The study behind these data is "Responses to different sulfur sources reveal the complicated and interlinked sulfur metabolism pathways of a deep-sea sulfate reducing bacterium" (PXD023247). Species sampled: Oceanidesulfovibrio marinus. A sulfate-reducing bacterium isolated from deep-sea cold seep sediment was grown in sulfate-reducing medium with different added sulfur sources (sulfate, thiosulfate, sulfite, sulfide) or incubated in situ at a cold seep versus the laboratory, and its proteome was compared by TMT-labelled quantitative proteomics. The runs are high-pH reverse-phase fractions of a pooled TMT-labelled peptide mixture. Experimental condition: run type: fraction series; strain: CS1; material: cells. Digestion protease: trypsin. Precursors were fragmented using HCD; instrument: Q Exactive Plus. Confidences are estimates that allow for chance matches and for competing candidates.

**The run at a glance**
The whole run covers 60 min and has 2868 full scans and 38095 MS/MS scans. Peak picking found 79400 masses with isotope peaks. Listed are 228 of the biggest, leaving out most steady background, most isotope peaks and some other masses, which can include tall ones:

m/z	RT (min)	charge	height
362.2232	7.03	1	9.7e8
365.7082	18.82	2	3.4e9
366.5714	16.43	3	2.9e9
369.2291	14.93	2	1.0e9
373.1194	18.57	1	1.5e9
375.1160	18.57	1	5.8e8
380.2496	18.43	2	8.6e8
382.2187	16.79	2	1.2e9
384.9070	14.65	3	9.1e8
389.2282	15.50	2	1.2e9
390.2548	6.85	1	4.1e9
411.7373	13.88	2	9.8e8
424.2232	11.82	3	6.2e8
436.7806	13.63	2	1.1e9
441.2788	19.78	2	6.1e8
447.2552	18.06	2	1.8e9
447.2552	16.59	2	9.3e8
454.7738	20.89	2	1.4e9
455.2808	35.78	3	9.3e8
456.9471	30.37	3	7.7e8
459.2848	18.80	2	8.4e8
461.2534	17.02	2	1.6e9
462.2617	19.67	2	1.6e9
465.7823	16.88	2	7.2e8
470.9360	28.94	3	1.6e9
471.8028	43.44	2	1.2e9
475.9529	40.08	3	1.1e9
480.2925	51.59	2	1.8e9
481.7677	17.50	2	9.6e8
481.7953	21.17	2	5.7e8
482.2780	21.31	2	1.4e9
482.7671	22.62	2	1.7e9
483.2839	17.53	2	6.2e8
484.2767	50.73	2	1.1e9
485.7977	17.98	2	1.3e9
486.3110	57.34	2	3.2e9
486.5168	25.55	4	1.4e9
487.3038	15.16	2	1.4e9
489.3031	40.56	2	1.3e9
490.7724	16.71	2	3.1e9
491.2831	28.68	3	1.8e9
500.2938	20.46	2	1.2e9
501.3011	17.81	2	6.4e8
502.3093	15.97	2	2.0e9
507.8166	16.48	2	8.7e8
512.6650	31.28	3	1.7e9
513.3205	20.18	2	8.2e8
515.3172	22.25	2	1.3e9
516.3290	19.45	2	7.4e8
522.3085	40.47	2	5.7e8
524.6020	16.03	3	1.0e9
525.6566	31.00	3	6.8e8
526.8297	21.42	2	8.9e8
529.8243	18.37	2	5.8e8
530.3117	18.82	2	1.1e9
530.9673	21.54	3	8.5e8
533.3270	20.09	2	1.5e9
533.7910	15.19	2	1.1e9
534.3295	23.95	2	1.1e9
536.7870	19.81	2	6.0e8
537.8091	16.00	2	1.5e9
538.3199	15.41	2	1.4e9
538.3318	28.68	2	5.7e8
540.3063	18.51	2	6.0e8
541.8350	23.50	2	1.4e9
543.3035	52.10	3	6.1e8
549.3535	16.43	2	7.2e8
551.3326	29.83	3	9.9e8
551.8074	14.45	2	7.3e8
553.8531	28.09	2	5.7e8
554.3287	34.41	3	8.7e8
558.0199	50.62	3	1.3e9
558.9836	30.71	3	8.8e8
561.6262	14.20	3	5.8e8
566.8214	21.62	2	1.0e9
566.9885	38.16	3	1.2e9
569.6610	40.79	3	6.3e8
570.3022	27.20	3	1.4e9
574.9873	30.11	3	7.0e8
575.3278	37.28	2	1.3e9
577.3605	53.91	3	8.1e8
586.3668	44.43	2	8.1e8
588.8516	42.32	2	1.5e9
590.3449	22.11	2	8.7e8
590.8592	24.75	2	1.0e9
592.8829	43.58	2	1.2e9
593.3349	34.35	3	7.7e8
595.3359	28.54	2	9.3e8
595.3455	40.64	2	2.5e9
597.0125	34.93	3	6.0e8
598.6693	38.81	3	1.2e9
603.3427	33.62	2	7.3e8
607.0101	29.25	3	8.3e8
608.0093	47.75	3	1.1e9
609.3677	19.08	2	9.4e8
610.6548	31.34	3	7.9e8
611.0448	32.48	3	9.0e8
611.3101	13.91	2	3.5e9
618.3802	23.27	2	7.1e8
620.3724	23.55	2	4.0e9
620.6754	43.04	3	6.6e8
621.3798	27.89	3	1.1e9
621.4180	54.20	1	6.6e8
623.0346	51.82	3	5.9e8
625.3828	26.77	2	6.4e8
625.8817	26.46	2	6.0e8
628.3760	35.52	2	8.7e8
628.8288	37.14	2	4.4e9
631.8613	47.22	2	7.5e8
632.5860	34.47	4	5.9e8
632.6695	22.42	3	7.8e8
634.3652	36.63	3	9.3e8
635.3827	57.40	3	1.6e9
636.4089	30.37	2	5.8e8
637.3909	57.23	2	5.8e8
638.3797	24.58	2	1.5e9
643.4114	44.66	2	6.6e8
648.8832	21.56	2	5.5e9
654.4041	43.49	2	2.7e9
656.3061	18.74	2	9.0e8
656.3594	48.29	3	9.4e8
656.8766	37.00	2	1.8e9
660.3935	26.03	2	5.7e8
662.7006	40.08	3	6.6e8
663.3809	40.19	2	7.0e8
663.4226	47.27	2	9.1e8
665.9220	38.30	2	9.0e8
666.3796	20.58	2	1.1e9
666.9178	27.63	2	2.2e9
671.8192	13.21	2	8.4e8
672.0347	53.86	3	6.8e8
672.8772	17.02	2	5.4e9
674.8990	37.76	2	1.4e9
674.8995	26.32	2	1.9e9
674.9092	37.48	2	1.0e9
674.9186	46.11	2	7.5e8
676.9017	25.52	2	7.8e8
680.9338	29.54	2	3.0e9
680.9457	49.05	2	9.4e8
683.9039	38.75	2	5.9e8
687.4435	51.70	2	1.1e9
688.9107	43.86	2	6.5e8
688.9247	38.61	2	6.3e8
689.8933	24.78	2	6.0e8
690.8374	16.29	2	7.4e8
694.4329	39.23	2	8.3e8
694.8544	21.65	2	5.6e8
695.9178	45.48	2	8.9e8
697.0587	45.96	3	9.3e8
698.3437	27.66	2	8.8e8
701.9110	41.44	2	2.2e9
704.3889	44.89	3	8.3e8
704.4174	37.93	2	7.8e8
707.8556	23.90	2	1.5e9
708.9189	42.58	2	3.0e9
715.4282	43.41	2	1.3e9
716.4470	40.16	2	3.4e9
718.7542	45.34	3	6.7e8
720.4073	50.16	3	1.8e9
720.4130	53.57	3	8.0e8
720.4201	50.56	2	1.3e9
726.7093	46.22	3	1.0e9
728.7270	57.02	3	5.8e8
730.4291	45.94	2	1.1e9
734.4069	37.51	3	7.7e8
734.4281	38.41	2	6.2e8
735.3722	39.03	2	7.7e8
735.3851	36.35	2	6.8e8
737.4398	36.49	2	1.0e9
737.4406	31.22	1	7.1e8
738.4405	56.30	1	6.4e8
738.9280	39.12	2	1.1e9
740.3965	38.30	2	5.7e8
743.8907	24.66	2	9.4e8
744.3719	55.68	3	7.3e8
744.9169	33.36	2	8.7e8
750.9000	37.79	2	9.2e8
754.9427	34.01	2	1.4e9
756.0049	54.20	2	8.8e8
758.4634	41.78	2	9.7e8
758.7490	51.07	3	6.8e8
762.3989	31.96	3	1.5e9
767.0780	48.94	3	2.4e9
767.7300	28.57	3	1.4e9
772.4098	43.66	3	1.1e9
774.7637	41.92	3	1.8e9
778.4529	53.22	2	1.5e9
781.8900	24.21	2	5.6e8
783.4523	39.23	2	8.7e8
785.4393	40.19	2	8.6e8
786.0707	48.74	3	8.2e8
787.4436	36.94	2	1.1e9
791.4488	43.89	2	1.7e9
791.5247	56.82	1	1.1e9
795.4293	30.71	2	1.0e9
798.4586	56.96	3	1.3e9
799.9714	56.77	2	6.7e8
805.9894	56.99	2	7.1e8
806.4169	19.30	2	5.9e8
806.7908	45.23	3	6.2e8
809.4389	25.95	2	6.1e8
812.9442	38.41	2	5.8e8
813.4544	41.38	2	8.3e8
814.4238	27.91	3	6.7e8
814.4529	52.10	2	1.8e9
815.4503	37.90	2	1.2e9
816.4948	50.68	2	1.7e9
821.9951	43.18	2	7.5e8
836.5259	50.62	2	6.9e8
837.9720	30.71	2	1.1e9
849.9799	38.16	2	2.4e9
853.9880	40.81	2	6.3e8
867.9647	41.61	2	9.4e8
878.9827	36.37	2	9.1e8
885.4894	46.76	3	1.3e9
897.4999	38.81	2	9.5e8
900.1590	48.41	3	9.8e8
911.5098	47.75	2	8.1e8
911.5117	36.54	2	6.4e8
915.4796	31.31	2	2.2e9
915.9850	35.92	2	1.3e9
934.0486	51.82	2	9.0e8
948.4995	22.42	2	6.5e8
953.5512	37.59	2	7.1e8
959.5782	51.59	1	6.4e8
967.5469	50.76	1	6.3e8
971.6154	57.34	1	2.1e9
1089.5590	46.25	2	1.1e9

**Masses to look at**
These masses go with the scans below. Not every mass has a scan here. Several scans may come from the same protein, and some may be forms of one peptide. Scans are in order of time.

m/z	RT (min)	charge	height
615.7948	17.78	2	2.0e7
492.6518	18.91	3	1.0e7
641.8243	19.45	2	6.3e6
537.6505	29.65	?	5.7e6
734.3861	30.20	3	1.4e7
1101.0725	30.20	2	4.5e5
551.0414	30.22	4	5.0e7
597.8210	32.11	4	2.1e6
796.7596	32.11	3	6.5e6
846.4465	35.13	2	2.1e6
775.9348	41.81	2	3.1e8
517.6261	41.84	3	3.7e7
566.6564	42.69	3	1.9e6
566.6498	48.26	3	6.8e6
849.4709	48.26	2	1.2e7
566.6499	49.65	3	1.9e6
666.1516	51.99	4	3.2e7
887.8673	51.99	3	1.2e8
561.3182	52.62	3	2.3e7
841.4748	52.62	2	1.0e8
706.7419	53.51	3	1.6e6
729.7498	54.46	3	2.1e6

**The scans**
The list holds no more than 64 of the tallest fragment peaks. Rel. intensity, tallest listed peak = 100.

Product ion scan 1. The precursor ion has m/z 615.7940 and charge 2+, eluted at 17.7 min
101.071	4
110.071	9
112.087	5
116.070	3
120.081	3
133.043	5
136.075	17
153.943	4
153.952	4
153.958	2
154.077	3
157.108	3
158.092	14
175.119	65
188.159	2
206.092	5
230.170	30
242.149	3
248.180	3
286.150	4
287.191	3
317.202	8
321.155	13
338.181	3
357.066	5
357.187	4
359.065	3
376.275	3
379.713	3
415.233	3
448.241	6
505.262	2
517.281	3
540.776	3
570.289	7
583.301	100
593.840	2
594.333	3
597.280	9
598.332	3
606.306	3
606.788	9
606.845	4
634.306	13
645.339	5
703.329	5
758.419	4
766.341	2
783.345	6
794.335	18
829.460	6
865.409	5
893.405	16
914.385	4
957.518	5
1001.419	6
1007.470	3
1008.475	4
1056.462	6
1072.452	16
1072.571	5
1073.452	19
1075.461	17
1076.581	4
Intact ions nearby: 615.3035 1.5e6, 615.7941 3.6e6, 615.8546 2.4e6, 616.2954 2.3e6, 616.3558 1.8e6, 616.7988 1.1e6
Peak annotations: 175.119 -> y1, 338.181 -> y2, 597.280 -> y4, 783.345 -> y6, 914.385 -> y7, 317.202 -> b1, 448.241 -> b2, 505.262 -> b3, 634.306 -> b4, 794.335 -> b5, 893.405 -> b6, 1056.462 -> b7, 157.108 -> y1-H2O, 158.092 -> y1-NH3, 321.155 -> y2-NH3, 606.306 -> a4, 766.341 -> a5, 865.409 -> a6, 606.788 -> parent-H2O++, 112.087 -> imm(R-NH3), 133.043 -> imm(C(cam)), 136.075 -> imm(Y), 230.170 -> whole tag
ID: [TMT6plex]-SMGEC[Carbamidomethyl]VYR
P(correct): 99%
From: Type I-E CRISPR-associated protein Cas7/Cse4/CasC (cas7e, A0ABX6ND85)
Looks chimeric with: [TMT6plex]-GTEQLAQVR [z=2] - 517.281 -> b3, 645.339 -> b4, 758.419 -> b5, 829.460 -> b6, 957.518 -> b7

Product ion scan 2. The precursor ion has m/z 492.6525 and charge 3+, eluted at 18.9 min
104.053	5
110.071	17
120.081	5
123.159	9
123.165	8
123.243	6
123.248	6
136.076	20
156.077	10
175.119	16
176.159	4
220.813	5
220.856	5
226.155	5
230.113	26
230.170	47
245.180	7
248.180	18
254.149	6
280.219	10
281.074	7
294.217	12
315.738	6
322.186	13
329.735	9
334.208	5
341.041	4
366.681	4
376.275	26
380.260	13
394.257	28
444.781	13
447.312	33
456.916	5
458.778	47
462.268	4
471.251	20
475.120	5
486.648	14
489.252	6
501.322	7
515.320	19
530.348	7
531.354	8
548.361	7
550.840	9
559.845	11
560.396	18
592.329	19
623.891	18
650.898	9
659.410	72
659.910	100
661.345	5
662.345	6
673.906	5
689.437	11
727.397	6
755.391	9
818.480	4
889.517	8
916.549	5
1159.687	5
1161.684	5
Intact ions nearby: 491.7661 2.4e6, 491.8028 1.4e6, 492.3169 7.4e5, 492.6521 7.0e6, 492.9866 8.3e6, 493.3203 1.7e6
Peak annotations: 376.275 -> y1, 447.312 -> y2, 560.396 -> y3, 689.437 -> y4, 818.480 -> y5, 889.517 -> y6, 294.217 -> b1++, 329.735 -> b2++, 394.257 -> b3++, 916.549 -> b4, 458.778 -> b4++, 515.320 -> b5++, 550.840 -> b6++, 486.648 -> parent-H2O+++, 230.170 -> whole tag
ID: [TMT6plex]-K[TMT6plex]AEEIAK[TMT6plex]
P(correct): 99%
From: Type I-E CRISPR-associated protein Cas7/Cse4/CasC (cas7e, A0ABX6ND85)

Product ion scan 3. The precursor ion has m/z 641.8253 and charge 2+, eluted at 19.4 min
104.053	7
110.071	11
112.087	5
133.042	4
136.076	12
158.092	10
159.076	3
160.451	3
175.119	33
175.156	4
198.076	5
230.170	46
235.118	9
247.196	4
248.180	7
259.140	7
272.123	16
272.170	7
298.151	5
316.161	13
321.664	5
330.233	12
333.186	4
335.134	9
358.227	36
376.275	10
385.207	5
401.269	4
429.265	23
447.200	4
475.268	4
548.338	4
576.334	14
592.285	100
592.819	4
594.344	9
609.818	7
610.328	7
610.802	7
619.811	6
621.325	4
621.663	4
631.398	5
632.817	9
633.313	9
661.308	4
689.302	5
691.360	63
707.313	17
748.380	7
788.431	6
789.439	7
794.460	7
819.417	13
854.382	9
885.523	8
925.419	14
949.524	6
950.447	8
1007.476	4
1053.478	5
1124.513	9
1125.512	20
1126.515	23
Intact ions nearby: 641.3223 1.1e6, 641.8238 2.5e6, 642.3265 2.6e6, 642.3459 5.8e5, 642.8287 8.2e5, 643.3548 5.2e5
Peak annotations: 175.119 -> y1, 333.186 -> y3, 592.285 -> y6, 707.313 -> y7, 854.382 -> y8, 925.419 -> y9, 358.227 -> b1, 429.265 -> b2, 576.334 -> b3, 691.360 -> b4, 748.380 -> b5, 819.417 -> b6, 1007.476 -> b8, 158.092 -> y1-NH3, 259.140 -> y2-NH3, 316.161 -> y3-NH3, 447.200 -> y4-NH3, 689.302 -> y7-H2O, 330.233 -> a1, 401.269 -> a2, 548.338 -> a3, 632.817 -> parent-H2O++, 633.313 -> parent-NH3++, 159.076 -> GT internal, 104.053 -> imm(M), 112.087 -> imm(R-NH3), 230.170 -> whole tag
ID: [TMT6plex]-QAFDGAMGTR
P(correct): 99%
From: Type I-E CRISPR-associated protein Cas7/Cse4/CasC (cas7e, A0ABX6ND85)

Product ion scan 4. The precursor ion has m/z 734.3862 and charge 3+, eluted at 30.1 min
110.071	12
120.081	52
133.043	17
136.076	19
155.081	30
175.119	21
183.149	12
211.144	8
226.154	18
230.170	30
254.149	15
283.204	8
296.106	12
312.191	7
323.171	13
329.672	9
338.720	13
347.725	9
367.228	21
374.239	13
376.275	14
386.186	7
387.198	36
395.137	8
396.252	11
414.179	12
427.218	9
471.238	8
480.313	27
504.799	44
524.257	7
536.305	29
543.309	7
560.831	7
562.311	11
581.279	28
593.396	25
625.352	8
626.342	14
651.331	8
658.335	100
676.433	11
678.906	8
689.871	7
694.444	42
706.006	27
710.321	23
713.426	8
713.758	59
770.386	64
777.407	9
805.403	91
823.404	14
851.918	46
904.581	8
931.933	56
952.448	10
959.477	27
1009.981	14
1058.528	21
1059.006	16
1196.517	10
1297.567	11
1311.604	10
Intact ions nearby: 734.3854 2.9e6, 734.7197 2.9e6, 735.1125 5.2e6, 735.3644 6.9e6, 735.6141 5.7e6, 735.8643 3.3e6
Peak annotations: 175.119 -> y1, 387.198 -> y3, 524.257 -> y4, 581.279 -> y5, 710.321 -> y6, 823.404 -> y7, 952.448 -> y8, 1196.517 -> y10, 1297.567 -> y11, 367.228 -> b1, 480.313 -> b2, 593.396 -> b3, 694.444 -> b4, 347.725 -> b4++, 396.252 -> b5++, 904.581 -> b6, 560.831 -> b8++, 625.352 -> b9++, 689.871 -> b10++, 676.433 -> b4-H2O, 338.720 -> b4-H2O++, 312.191 -> ITP internal, 427.218 -> PLTD internal, 110.071 -> imm(H), 230.170 -> whole tag
ID: [TMT6plex]-HIITPLTDEELEGHPDR
P(correct): 99%
From: Glutamate synthase (DQK91_01375, A0A6P1ZLE9)

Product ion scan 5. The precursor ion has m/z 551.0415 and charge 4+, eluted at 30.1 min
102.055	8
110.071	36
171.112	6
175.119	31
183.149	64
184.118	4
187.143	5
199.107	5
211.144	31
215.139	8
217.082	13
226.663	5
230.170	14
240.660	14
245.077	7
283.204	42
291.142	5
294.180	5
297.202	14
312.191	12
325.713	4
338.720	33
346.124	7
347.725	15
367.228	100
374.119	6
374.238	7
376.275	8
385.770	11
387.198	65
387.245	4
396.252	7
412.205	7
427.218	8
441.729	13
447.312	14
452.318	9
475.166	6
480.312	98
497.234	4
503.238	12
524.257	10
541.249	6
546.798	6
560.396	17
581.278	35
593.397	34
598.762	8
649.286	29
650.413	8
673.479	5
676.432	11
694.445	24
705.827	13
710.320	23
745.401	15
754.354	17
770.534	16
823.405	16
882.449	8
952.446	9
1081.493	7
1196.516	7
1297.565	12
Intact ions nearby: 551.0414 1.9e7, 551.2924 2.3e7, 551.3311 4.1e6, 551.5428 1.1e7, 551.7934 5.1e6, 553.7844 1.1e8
Same neutral mass as scan 4, at another charge and at about the same time. Shared peaks include scan 4's y3, y4, y5, y6, y7, y8, y10 and y11.
Peak annotations: 175.119 -> y1, 387.198 -> y3, 524.257 -> y4, 581.278 -> y5, 291.142 -> y5++, 710.320 -> y6, 823.405 -> y7, 412.205 -> y7++, 952.446 -> y8, 1081.493 -> y9, 541.249 -> y9++, 1196.516 -> y10, 598.762 -> y10++, 1297.565 -> y11, 649.286 -> y11++, 705.827 -> y12++, 754.354 -> y13++, 503.238 -> y13+++, 367.228 -> b1, 184.118 -> b1++, 480.312 -> b2, 240.660 -> b2++, 593.397 -> b3, 297.202 -> b3++, 694.445 -> b4, 347.725 -> b4++, 396.252 -> b5++, 676.432 -> b4-H2O, 338.720 -> b4-H2O++, 387.245 -> b5-H2O++, 452.318 -> a2, 171.112 -> TP-CO internal, 183.149 -> PL-CO internal, 187.143 -> IT-CO internal, 199.107 -> TP internal, 211.144 -> PL internal, 215.139 -> IT internal, 217.082 -> TD internal, 245.077 -> DE internal, 294.180 -> ITP-H2O internal, 312.191 -> ITP internal, 346.124 -> TDE internal, 374.119 -> DEE internal, 427.218 -> PLTD internal, 475.166 -> TDEE internal, 102.055 -> imm(E), 110.071 -> imm(H), 230.170 -> whole tag
ID: [TMT6plex]-HIITPLTDEELEGHPDR
P(correct): 99%
From: Glutamate synthase (DQK91_01375, A0A6P1ZLE9)
Looks chimeric with: [TMT6plex]-VDETAHPLLAK[TMT6plex] [z=3] - 376.275 -> y1, 447.312 -> y2, 560.396 -> y3, 673.479 -> y4, 770.534 -> y5, 882.449 -> b6

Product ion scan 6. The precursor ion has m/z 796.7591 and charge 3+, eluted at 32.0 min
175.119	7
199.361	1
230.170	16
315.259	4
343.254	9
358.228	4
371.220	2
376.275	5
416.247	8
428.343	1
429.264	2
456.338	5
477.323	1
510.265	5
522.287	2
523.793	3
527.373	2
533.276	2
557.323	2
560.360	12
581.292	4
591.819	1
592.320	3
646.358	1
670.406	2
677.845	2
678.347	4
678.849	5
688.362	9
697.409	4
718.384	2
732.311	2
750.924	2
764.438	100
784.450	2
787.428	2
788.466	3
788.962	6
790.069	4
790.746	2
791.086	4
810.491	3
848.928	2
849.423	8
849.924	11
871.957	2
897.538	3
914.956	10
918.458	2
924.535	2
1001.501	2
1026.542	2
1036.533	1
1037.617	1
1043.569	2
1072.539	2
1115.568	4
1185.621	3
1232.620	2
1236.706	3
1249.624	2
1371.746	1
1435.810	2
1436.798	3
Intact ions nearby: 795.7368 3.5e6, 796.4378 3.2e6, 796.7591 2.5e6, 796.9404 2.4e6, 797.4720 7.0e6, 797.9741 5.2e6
Peak annotations: 376.275 -> y1, 560.360 -> y3, 416.247 -> y5++, 1043.569 -> y7, 522.287 -> y7++, 871.957 -> y14++, 1036.533 -> y17++, 533.276 -> b3, 646.358 -> b4, 1232.620 -> b10, 914.956 -> b15++, 1026.542 -> y7-NH3, 848.928 -> b14-NH3++, 790.746 -> parent-H2O+++, 791.086 -> parent-NH3+++, 230.170 -> whole tag
ID: [TMT6plex]-SSEIC[Carbamidomethyl]GLNAAIPDRDPSK[TMT6plex]
P(correct): 90%
From: Glutamate synthase (DQK91_01375, A0A6P1ZLE9)

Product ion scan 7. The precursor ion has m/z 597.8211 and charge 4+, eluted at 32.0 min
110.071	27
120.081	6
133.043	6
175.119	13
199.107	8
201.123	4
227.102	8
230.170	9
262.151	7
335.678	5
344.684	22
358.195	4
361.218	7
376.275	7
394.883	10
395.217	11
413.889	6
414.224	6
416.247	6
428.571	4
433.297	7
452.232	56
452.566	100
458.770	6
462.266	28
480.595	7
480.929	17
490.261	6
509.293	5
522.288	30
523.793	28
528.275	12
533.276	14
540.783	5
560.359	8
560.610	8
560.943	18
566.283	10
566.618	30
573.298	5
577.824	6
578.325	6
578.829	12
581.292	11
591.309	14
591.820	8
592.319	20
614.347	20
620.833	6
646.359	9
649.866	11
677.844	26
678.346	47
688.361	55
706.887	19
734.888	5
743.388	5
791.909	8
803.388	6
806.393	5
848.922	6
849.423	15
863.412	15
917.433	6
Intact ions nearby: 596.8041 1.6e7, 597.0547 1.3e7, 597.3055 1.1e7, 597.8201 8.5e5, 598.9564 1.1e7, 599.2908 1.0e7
Same neutral mass as scan 6, in a different charge state and at about the same time. The peaks in common include scan 6's b3, b4, y1, y3, y5++ and y7++.
Peak annotations: 376.275 -> y1, 560.359 -> y3, 416.247 -> y5++, 522.288 -> y7++, 578.829 -> y8++, 614.347 -> y9++, 649.866 -> y10++, 706.887 -> y11++, 509.293 -> y12+++, 533.276 -> b3, 646.359 -> b4, 806.393 -> b5, 863.412 -> b6, 848.922 -> b14-NH3++, 133.043 -> imm(C(cam)), 230.170 -> whole tag
ID: [TMT6plex]-SSEIC[Carbamidomethyl]GLNAAIPDRDPSK[TMT6plex]
P(correct): 99%
From: Glutamate synthase (DQK91_01375, A0A6P1ZLE9)

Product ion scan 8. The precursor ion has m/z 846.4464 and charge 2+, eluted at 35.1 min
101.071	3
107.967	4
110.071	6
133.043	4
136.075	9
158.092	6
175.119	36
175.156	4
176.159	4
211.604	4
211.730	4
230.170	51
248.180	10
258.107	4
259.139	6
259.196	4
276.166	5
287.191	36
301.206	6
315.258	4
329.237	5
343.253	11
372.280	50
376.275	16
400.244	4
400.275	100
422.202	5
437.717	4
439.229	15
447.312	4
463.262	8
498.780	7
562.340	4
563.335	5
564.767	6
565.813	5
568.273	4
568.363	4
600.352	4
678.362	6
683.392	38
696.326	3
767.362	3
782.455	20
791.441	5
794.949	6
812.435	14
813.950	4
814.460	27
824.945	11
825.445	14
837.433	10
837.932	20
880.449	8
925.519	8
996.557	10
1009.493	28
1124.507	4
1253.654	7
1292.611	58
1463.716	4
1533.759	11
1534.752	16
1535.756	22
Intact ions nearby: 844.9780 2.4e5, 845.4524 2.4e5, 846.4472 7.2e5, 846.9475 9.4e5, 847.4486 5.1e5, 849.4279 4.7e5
Peak annotations: 175.119 -> y1, 276.166 -> y2, 439.229 -> y3, 568.273 -> y4, 696.326 -> y5, 767.362 -> y6, 880.449 -> y7, 1009.493 -> y8, 1124.507 -> y9, 1292.611 -> y11, 287.191 -> b1, 400.275 -> b2, 568.363 -> b4, 683.392 -> b5, 812.435 -> b6, 925.519 -> b7, 996.557 -> b8, 1253.654 -> b10, 158.092 -> y1-NH3, 259.139 -> y2-NH3, 422.202 -> y3-NH3, 259.196 -> a1, 372.280 -> a2, 837.433 -> parent-H2O++, 837.932 -> parent-NH3++, 258.107 -> QE internal, 101.071 -> imm(Q), 136.075 -> imm(Y), 230.170 -> whole tag
ID: [TMT6plex]-GLPADELAQEYTR
P(correct): 99%
From: Glutamate synthase (DQK91_01375, A0A6P1ZLE9)

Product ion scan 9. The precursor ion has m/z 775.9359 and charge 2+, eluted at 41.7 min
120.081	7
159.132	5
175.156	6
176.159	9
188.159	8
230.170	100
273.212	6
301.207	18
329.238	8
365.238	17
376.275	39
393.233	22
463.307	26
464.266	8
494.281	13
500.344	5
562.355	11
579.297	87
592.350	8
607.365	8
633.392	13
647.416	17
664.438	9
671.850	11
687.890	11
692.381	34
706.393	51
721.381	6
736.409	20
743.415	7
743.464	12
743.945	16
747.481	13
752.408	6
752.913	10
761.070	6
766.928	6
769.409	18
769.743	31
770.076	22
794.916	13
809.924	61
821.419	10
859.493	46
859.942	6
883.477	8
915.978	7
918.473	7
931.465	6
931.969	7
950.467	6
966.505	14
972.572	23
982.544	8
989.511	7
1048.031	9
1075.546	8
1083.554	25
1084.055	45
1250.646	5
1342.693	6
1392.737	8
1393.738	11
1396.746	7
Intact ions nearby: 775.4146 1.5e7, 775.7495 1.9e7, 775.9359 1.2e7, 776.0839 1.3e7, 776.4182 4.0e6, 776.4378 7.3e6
Peak annotations: 376.275 -> y1, 562.355 -> y2, 633.392 -> y3, 859.493 -> y5, 972.572 -> y6, 1250.646 -> y8, 301.207 -> b1, 464.266 -> b2, 579.297 -> b3, 692.381 -> b4, 918.473 -> b6, 989.511 -> b7, 273.212 -> a1, 766.928 -> parent-H2O++, 230.170 -> whole tag
ID: [TMT6plex]-AYDIPEAWK[TMT6plex]
P(correct): 99%
From: Glutamate synthase (DQK91_01375, A0A6P1ZLE9)

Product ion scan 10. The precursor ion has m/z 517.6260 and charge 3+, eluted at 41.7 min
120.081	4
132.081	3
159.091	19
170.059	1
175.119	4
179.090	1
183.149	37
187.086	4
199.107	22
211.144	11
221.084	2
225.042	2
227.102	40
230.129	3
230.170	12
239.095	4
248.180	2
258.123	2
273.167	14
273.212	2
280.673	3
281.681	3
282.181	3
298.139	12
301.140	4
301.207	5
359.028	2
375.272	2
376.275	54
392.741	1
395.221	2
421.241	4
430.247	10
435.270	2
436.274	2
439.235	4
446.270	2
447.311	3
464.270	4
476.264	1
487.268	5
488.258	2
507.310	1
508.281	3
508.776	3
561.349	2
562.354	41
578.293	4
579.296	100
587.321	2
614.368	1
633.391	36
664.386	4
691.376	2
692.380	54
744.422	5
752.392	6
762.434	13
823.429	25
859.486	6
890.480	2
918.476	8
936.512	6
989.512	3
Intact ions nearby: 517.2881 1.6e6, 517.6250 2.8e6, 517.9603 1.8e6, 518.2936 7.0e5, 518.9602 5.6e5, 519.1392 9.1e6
Same neutral mass as scan 9, at another charge and at about the same time. Recurring here: that scan's b3, b4, b6, b7, y1, y2, y3 and y5.
Peak annotations: 376.275 -> y1, 562.354 -> y2, 281.681 -> y2++, 633.391 -> y3, 762.434 -> y4, 859.486 -> y5, 430.247 -> y5++, 301.207 -> b1, 464.270 -> b2, 579.296 -> b3, 692.380 -> b4, 918.476 -> b6, 989.512 -> b7, 273.167 -> y2-NH3++, 744.422 -> y4-H2O, 421.241 -> y5-H2O++, 273.212 -> a1, 436.274 -> a2, 664.386 -> a4, 890.480 -> a6, 183.149 -> IP-CO internal, 199.107 -> PE-CO internal, 211.144 -> IP internal, 227.102 -> PE internal, 230.129 -> AW-CO internal, 258.123 -> AW internal, 298.139 -> PEA internal, 159.091 -> imm(W), 230.170 -> whole tag
ID: [TMT6plex]-AYDIPEAWK[TMT6plex]
P(correct): 99%
From: Glutamate synthase (DQK91_01375, A0A6P1ZLE9)

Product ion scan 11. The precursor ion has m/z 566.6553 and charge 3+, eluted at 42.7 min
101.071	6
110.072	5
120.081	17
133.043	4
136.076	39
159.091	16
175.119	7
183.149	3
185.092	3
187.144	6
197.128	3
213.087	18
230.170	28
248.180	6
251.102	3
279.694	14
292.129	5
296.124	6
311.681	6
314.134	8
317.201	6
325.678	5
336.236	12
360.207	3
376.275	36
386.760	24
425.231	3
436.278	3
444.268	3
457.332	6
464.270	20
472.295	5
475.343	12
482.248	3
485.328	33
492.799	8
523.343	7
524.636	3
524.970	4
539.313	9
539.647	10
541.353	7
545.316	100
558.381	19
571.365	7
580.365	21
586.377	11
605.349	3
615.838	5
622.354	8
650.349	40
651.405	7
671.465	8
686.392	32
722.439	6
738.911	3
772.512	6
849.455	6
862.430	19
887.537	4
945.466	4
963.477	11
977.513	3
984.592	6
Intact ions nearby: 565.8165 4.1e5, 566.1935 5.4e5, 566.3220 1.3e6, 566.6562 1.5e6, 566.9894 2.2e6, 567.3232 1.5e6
Peak annotations: 376.275 -> y1, 475.343 -> y2, 317.201 -> b1, 464.270 -> b2, 650.349 -> b3, 862.430 -> b5, 963.477 -> b6, 457.332 -> y2-H2O, 558.381 -> y3-CH4SO, 605.349 -> y3-NH3, 671.465 -> y4-CH4SO, 772.512 -> y5-CH4SO, 887.537 -> y6-CH4SO, 984.592 -> y7-CH4SO, 945.466 -> b6-H2O, 436.278 -> a2, 622.354 -> a3, 545.316 -> parent-CH4SO+++, 296.124 -> PDT-H2O internal, 314.134 -> PDT internal, 120.081 -> imm(F), 159.091 -> imm(W), 230.170 -> whole tag
ID: [TMT6plex]-SFWPDTIM[Oxidation]VK[TMT6plex]
P(correct): 90%
From: Glutamate synthase (DQK91_01375, A0A6P1ZLE9)

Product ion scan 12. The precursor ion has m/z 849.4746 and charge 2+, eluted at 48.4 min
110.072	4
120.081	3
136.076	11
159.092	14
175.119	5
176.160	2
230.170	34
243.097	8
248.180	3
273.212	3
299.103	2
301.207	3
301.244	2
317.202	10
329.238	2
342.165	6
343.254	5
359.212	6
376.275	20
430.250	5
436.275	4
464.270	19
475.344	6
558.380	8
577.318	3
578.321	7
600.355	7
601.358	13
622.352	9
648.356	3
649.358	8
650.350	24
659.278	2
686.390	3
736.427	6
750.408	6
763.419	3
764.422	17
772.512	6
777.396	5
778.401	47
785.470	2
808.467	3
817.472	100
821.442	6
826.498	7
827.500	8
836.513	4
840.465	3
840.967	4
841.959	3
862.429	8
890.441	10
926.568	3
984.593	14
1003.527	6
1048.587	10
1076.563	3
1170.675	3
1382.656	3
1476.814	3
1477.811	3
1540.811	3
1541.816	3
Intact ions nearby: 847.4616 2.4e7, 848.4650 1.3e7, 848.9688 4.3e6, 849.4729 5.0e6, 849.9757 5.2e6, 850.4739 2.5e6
Same neutral mass as scan 11, in a different charge state, but 6 min later. Shared peaks include scan 11's b1, b2, b3, b5, y1 and y2.
Peak annotations: 376.275 -> y1, 475.344 -> y2, 836.513 -> y5, 1048.587 -> y7, 317.202 -> b1, 464.270 -> b2, 650.350 -> b3, 862.429 -> b5, 1076.563 -> b7, 558.380 -> y3-CH4SO, 772.512 -> y5-CH4SO, 984.593 -> y7-CH4SO, 1170.675 -> y8-CH4SO, 436.275 -> a2, 622.352 -> a3, 817.472 -> parent-CH4SO++, 840.465 -> parent-H2O++, 120.081 -> imm(F), 159.092 -> imm(W), 230.170 -> whole tag, 840.967 -> parent-H2O++ M+1
ID: [TMT6plex]-SFWPDTIM[Oxidation]VK[TMT6plex]
P(correct): 99%
From: Glutamate synthase (DQK91_01375, A0A6P1ZLE9)

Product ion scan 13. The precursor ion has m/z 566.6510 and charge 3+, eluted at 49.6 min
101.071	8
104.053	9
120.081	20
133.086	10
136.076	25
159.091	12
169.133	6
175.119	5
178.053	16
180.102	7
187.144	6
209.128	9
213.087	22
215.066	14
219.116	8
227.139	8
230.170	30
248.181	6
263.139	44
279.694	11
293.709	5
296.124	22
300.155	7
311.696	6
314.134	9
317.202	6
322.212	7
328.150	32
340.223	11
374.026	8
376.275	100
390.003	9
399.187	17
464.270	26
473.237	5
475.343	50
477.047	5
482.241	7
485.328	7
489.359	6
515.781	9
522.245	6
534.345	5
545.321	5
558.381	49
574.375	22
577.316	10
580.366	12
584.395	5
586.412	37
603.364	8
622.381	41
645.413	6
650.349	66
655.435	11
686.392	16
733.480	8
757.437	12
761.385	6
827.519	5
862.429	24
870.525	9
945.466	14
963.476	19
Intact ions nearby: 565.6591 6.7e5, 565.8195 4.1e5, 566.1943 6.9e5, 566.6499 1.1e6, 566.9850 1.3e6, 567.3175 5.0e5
The same neutral mass as scan 12, in a different charge state. The peaks in common include that scan's b1, b2, b3, b5, y1 and y2.
Peak annotations: 376.275 -> y1, 475.343 -> y2, 622.381 -> y3, 311.696 -> y3++, 317.202 -> b1, 464.270 -> b2, 650.349 -> b3, 862.429 -> b5, 963.476 -> b6, 558.381 -> y3-CH4SO, 279.694 -> y3-CH4SO++, 945.466 -> b6-H2O, 296.124 -> PDT-H2O internal, 314.134 -> PDT internal, 104.053 -> imm(M), 120.081 -> imm(F), 159.091 -> imm(W), 230.170 -> whole tag
ID: [TMT6plex]-SFWPDTIM[Oxidation]VK[TMT6plex]
P(correct): 99%
From: Glutamate synthase (DQK91_01375, A0A6P1ZLE9)

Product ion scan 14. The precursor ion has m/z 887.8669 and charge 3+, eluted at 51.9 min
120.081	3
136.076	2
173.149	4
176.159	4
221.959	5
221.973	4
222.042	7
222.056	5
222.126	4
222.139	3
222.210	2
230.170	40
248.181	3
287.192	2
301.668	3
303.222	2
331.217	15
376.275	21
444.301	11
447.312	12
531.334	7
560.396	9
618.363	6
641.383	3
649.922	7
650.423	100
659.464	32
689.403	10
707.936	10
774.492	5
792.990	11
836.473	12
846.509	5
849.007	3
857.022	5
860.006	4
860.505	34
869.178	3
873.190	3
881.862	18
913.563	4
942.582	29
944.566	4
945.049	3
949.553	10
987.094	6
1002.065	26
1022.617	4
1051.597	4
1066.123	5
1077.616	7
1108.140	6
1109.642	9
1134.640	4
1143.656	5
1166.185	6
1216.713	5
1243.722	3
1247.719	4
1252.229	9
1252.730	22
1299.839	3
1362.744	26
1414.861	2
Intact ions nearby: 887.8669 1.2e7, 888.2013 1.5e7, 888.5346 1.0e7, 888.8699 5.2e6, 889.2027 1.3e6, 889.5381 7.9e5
Peak annotations: 376.275 -> y1, 447.312 -> y2, 560.396 -> y3, 659.464 -> y4, 774.492 -> y5, 942.582 -> y7, 1299.839 -> y8, 650.423 -> y8++, 1414.861 -> y9, 707.936 -> y9++, 792.990 -> y11++, 857.022 -> y12++, 913.563 -> y13++, 987.094 -> y14++, 1022.617 -> y15++, 1066.123 -> y16++, 1109.642 -> y17++, 1166.185 -> y18++, 331.217 -> b1, 444.301 -> b2, 531.334 -> b3, 618.363 -> b4, 689.403 -> b5, 836.473 -> b6, 949.553 -> b7, 1077.616 -> b8, 1134.640 -> b9, 1247.719 -> b10, 1362.744 -> b11, 860.505 -> b12++, 1002.065 -> b15++, 1051.597 -> b16++, 1108.140 -> b17++, 1143.656 -> b18++, 303.222 -> a1, 881.862 -> parent-H2O+++, 641.383 -> DK[TMT6plex]PA internal, 120.081 -> imm(F), 230.170 -> whole tag
ID: [TMT6plex]-TLSSAFLQGIDK[TMT6plex]PADVLAK[TMT6plex]
P(correct): 99%
From: Type I-E CRISPR-associated protein Cas7/Cse4/CasC (cas7e, A0ABX6ND85)

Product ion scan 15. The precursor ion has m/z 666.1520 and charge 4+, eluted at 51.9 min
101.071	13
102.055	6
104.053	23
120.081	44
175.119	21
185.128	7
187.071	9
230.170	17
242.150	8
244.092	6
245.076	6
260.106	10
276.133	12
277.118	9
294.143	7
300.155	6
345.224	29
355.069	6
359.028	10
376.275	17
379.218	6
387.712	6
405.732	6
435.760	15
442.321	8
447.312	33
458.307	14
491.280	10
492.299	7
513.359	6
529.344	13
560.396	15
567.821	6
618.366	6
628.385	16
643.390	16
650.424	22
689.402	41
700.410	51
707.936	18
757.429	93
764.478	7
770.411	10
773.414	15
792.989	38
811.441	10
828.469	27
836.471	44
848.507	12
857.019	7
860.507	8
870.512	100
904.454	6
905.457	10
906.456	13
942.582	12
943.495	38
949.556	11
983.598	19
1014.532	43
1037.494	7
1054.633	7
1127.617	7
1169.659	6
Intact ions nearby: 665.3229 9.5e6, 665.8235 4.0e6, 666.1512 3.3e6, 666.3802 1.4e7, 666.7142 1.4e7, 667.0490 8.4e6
The same neutral mass as scan 14, in a different charge state and at about the same time. Shared peaks include that scan's y1, y2, y3, y7, y8++, y9++, y11++ and y12++.
Peak annotations: 376.275 -> y1, 447.312 -> y2, 560.396 -> y3, 942.582 -> y7, 650.424 -> y8++, 707.936 -> y9++, 764.478 -> y10++, 792.989 -> y11++, 857.019 -> y12++, 618.366 -> b4, 689.402 -> b5, 836.471 -> b6, 949.556 -> b7, 860.507 -> b12++, 848.507 -> y12-NH3++, 101.071 -> imm(Q), 120.081 -> imm(F), 230.170 -> whole tag
ID: [TMT6plex]-TLSSAFLQGIDK[TMT6plex]PADVLAK[TMT6plex]
P(correct): 99%
From: Type I-E CRISPR-associated protein Cas7/Cse4/CasC (cas7e, A0ABX6ND85)
Looks chimeric with: [TMT6plex]-LVADELLADQGNALGIR [z=3] - 175.119 -> y1, 345.224 -> y3, 442.321 -> b2, 458.307 -> y4, 513.359 -> b3, 529.344 -> y5, 628.385 -> b4, 643.390 -> y6, 700.410 -> y7, 757.429 -> b5, 828.469 -> y8, 870.512 -> b6, 943.495 -> y9, 983.598 -> b7, 1014.532 -> y10, 1054.633 -> b8, 1127.617 -> y11, 1169.659 -> b9

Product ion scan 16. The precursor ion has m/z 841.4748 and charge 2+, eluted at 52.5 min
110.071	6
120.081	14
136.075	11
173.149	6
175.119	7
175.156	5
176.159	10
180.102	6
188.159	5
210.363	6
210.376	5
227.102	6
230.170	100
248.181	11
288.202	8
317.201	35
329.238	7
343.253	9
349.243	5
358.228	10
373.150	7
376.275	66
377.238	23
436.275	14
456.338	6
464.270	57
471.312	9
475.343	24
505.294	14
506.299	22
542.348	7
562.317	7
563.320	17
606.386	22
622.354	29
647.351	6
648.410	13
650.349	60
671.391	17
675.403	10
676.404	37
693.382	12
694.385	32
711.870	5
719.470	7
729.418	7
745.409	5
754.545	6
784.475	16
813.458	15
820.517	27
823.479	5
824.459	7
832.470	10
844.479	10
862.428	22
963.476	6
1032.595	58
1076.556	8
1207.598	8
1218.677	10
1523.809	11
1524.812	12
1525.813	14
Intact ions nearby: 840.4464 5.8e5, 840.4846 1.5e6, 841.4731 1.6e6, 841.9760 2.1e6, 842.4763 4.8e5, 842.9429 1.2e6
Compared with scan 13, this peptide measures about 16.00 Da lighter. Recurring here: that scan's b1, b2, b3, b5, b6, y1 and y2. Shifted by that mass: scan 13's y3 to 606.386.
Peak annotations: 376.275 -> y1, 475.343 -> y2, 606.386 -> y3, 719.470 -> y4, 820.517 -> y5, 1032.595 -> y7, 1218.677 -> y8, 317.201 -> b1, 464.270 -> b2, 650.349 -> b3, 862.428 -> b5, 963.476 -> b6, 1076.556 -> b7, 1207.598 -> b8, 436.275 -> a2, 622.354 -> a3, 832.470 -> parent-H2O++, 120.081 -> imm(F), 230.170 -> whole tag
ID: [TMT6plex]-SFWPDTIMVK[TMT6plex]
P(correct): 99%
From: Glutamate synthase (DQK91_01375, A0A6P1ZLE9)

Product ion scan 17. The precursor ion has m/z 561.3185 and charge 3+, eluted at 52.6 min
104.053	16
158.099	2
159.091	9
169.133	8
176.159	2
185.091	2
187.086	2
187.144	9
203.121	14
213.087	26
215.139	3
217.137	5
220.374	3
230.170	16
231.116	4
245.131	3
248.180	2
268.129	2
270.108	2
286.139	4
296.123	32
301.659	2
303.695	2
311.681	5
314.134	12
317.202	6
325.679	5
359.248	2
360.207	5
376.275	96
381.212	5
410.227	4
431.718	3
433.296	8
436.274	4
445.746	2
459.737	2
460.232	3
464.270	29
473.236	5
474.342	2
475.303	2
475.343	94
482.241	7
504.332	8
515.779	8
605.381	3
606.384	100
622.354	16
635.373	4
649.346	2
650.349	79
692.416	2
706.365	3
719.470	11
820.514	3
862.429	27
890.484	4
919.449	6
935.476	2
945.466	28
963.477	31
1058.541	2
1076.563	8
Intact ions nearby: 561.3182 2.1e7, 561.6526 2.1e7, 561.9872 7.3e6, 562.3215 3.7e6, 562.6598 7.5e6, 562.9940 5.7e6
Same neutral mass as scan 16, in a different charge state and at about the same time. Shared peaks include scan 16's b5, b6, b7, y1, y2, y3, y4 and y5.
Peak annotations: 376.275 -> y1, 475.343 -> y2, 606.384 -> y3, 303.695 -> y3++, 719.470 -> y4, 820.514 -> y5, 317.202 -> b1, 464.270 -> b2, 650.349 -> b3, 862.429 -> b5, 963.477 -> b6, 1076.563 -> b7, 359.248 -> y1-NH3, 945.466 -> b6-H2O, 1058.541 -> b7-H2O, 436.274 -> a2, 622.354 -> a3, 935.476 -> a6, 185.091 -> PD-CO internal, 187.144 -> TI-CO internal, 203.121 -> MV-CO internal, 213.087 -> PD internal, 215.139 -> TI internal, 217.137 -> IM-CO internal, 231.116 -> MV internal, 245.131 -> IM internal, 296.123 -> PDT-H2O internal, 314.134 -> PDT internal, 104.053 -> imm(M), 159.091 -> imm(W), 230.170 -> whole tag
ID: [TMT6plex]-SFWPDTIMVK[TMT6plex]
P(correct): 99%
From: Glutamate synthase (DQK91_01375, A0A6P1ZLE9)

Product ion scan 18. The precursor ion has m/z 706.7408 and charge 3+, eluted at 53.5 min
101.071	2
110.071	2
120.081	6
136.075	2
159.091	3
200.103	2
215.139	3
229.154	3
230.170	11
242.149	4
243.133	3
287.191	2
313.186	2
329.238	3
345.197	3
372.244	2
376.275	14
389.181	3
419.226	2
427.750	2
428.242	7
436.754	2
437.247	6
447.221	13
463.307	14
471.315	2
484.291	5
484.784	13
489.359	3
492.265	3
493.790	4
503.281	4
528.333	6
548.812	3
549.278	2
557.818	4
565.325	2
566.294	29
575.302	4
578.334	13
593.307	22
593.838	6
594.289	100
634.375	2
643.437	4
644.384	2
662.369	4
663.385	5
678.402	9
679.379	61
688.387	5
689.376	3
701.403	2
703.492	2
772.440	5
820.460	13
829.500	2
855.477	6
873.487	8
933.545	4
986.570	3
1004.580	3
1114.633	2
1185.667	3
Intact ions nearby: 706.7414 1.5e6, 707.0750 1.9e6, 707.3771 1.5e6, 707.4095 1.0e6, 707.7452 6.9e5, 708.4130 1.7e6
Peak annotations: 376.275 -> y1, 463.307 -> y2, 578.334 -> y3, 820.460 -> y5, 933.545 -> y6, 1004.580 -> y7, 644.384 -> b4, 701.403 -> b5, 772.440 -> b6, 873.487 -> b7, 986.570 -> b8, 1114.633 -> b9, 1185.667 -> b10, 493.790 -> y7-H2O++, 557.818 -> y8-H2O++, 855.477 -> b7-H2O, 313.186 -> LQA internal, 101.071 -> imm(Q), 230.170 -> whole tag
ID: [TMT6plex]-ALTQ[Deamidated]GATLQAILEDSK[TMT6plex]
P(correct): 95%
From: Type I-E CRISPR-associated protein Cas7/Cse4/CasC (cas7e, A0ABX6ND85)

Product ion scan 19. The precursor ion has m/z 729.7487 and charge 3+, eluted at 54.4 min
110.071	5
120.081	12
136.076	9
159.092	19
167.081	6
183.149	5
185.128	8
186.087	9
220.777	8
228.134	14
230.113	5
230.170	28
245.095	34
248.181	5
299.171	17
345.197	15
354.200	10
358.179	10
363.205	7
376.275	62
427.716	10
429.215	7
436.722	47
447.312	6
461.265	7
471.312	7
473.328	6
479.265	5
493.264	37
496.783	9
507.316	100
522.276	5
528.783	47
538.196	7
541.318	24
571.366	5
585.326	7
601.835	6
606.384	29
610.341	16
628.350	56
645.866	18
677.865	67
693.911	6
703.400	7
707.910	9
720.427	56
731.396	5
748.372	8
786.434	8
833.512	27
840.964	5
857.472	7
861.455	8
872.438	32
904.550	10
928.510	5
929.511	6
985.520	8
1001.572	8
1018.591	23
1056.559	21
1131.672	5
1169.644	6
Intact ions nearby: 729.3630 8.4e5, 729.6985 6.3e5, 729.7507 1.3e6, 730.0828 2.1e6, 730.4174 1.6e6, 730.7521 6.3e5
Peak annotations: 376.275 -> y1, 507.316 -> y2, 606.384 -> y3, 720.427 -> y4, 833.512 -> y5, 904.550 -> y6, 1018.591 -> y7, 1131.672 -> y8, 345.197 -> b1, 541.318 -> b3, 628.350 -> b4, 872.438 -> b6, 985.520 -> b7, 1056.559 -> b8, 1169.644 -> b9, 703.400 -> y4-NH3, 1001.572 -> y7-NH3, 610.341 -> b4-H2O, 185.128 -> LA internal, 186.087 -> NA internal, 228.134 -> IN internal, 245.095 -> PM[Oxidation] internal, 299.171 -> AIN internal, 358.179 -> PM[Oxidation]L internal, 429.215 -> PM[Oxidation]LA internal, 230.170 -> whole tag
ID: [TMT6plex]-DPVSPM[Oxidation]LAINALNVMK[TMT6plex]
P(correct): 99%
From: Glutamate synthase (DQK91_01375, A0A6P1ZLE9)

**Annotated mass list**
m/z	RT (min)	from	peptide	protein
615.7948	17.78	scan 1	[TMT6plex]-SMGEC[Carbamidomethyl]VYR	cas7e
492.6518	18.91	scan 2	[TMT6plex]-K[TMT6plex]AEEIAK[TMT6plex]	cas7e
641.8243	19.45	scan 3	[TMT6plex]-QAFDGAMGTR	cas7e
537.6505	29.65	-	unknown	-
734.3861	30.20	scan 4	[TMT6plex]-HIITPLTDEELEGHPDR	Glutamate synthase (A0A6P1ZLE9)
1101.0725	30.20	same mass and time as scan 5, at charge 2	[TMT6plex]-HIITPLTDEELEGHPDR	Glutamate synthase (A0A6P1ZLE9)
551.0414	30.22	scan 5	[TMT6plex]-HIITPLTDEELEGHPDR	Glutamate synthase (A0A6P1ZLE9)
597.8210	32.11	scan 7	[TMT6plex]-SSEIC[Carbamidomethyl]GLNAAIPDRDPSK[TMT6plex]	Glutamate synthase (A0A6P1ZLE9)
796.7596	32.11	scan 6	[TMT6plex]-SSEIC[Carbamidomethyl]GLNAAIPDRDPSK[TMT6plex]	Glutamate synthase (A0A6P1ZLE9)
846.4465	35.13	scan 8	[TMT6plex]-GLPADELAQEYTR	Glutamate synthase (A0A6P1ZLE9)
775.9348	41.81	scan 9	[TMT6plex]-AYDIPEAWK[TMT6plex]	Glutamate synthase (A0A6P1ZLE9)
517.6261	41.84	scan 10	[TMT6plex]-AYDIPEAWK[TMT6plex]	Glutamate synthase (A0A6P1ZLE9)
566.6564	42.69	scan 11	[TMT6plex]-SFWPDTIM[Oxidation]VK[TMT6plex]	Glutamate synthase (A0A6P1ZLE9)
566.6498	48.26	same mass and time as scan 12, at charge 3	[TMT6plex]-SFWPDTIM[Oxidation]VK[TMT6plex]	Glutamate synthase (A0A6P1ZLE9)
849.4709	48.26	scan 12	[TMT6plex]-SFWPDTIM[Oxidation]VK[TMT6plex]	Glutamate synthase (A0A6P1ZLE9)
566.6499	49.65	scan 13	[TMT6plex]-SFWPDTIM[Oxidation]VK[TMT6plex]	Glutamate synthase (A0A6P1ZLE9)
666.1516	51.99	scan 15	[TMT6plex]-TLSSAFLQGIDK[TMT6plex]PADVLAK[TMT6plex]	cas7e
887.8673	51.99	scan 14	[TMT6plex]-TLSSAFLQGIDK[TMT6plex]PADVLAK[TMT6plex]	cas7e
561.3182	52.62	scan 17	[TMT6plex]-SFWPDTIMVK[TMT6plex]	Glutamate synthase (A0A6P1ZLE9)
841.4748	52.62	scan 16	[TMT6plex]-SFWPDTIMVK[TMT6plex]	Glutamate synthase (A0A6P1ZLE9)
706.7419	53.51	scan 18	[TMT6plex]-ALTQ[Deamidated]GATLQAILEDSK[TMT6plex]	cas7e
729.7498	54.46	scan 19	[TMT6plex]-DPVSPM[Oxidation]LAINALNVMK[TMT6plex]	Glutamate synthase (A0A6P1ZLE9)

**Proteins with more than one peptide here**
- Scans 1, 2, 3, 14, 15 and 18: 5 peptides of Type I-E CRISPR-associated protein Cas7/Cse4/CasC (cas7e, A0ABX6ND85). These scans cover residues 56-65, 68-91, 103-109 and 327-345 of its 390 residues.
- Scans 4, 5, 6, 7, 8, 9, 10, 11, 12, 13, 16, 17 and 19: 6 peptides of Glutamate synthase (DQK91_01375, A0A6P1ZLE9). These scans cover residues 11-26, 103-124, 143-152, 257-273 and 327-344 of its 376 residues.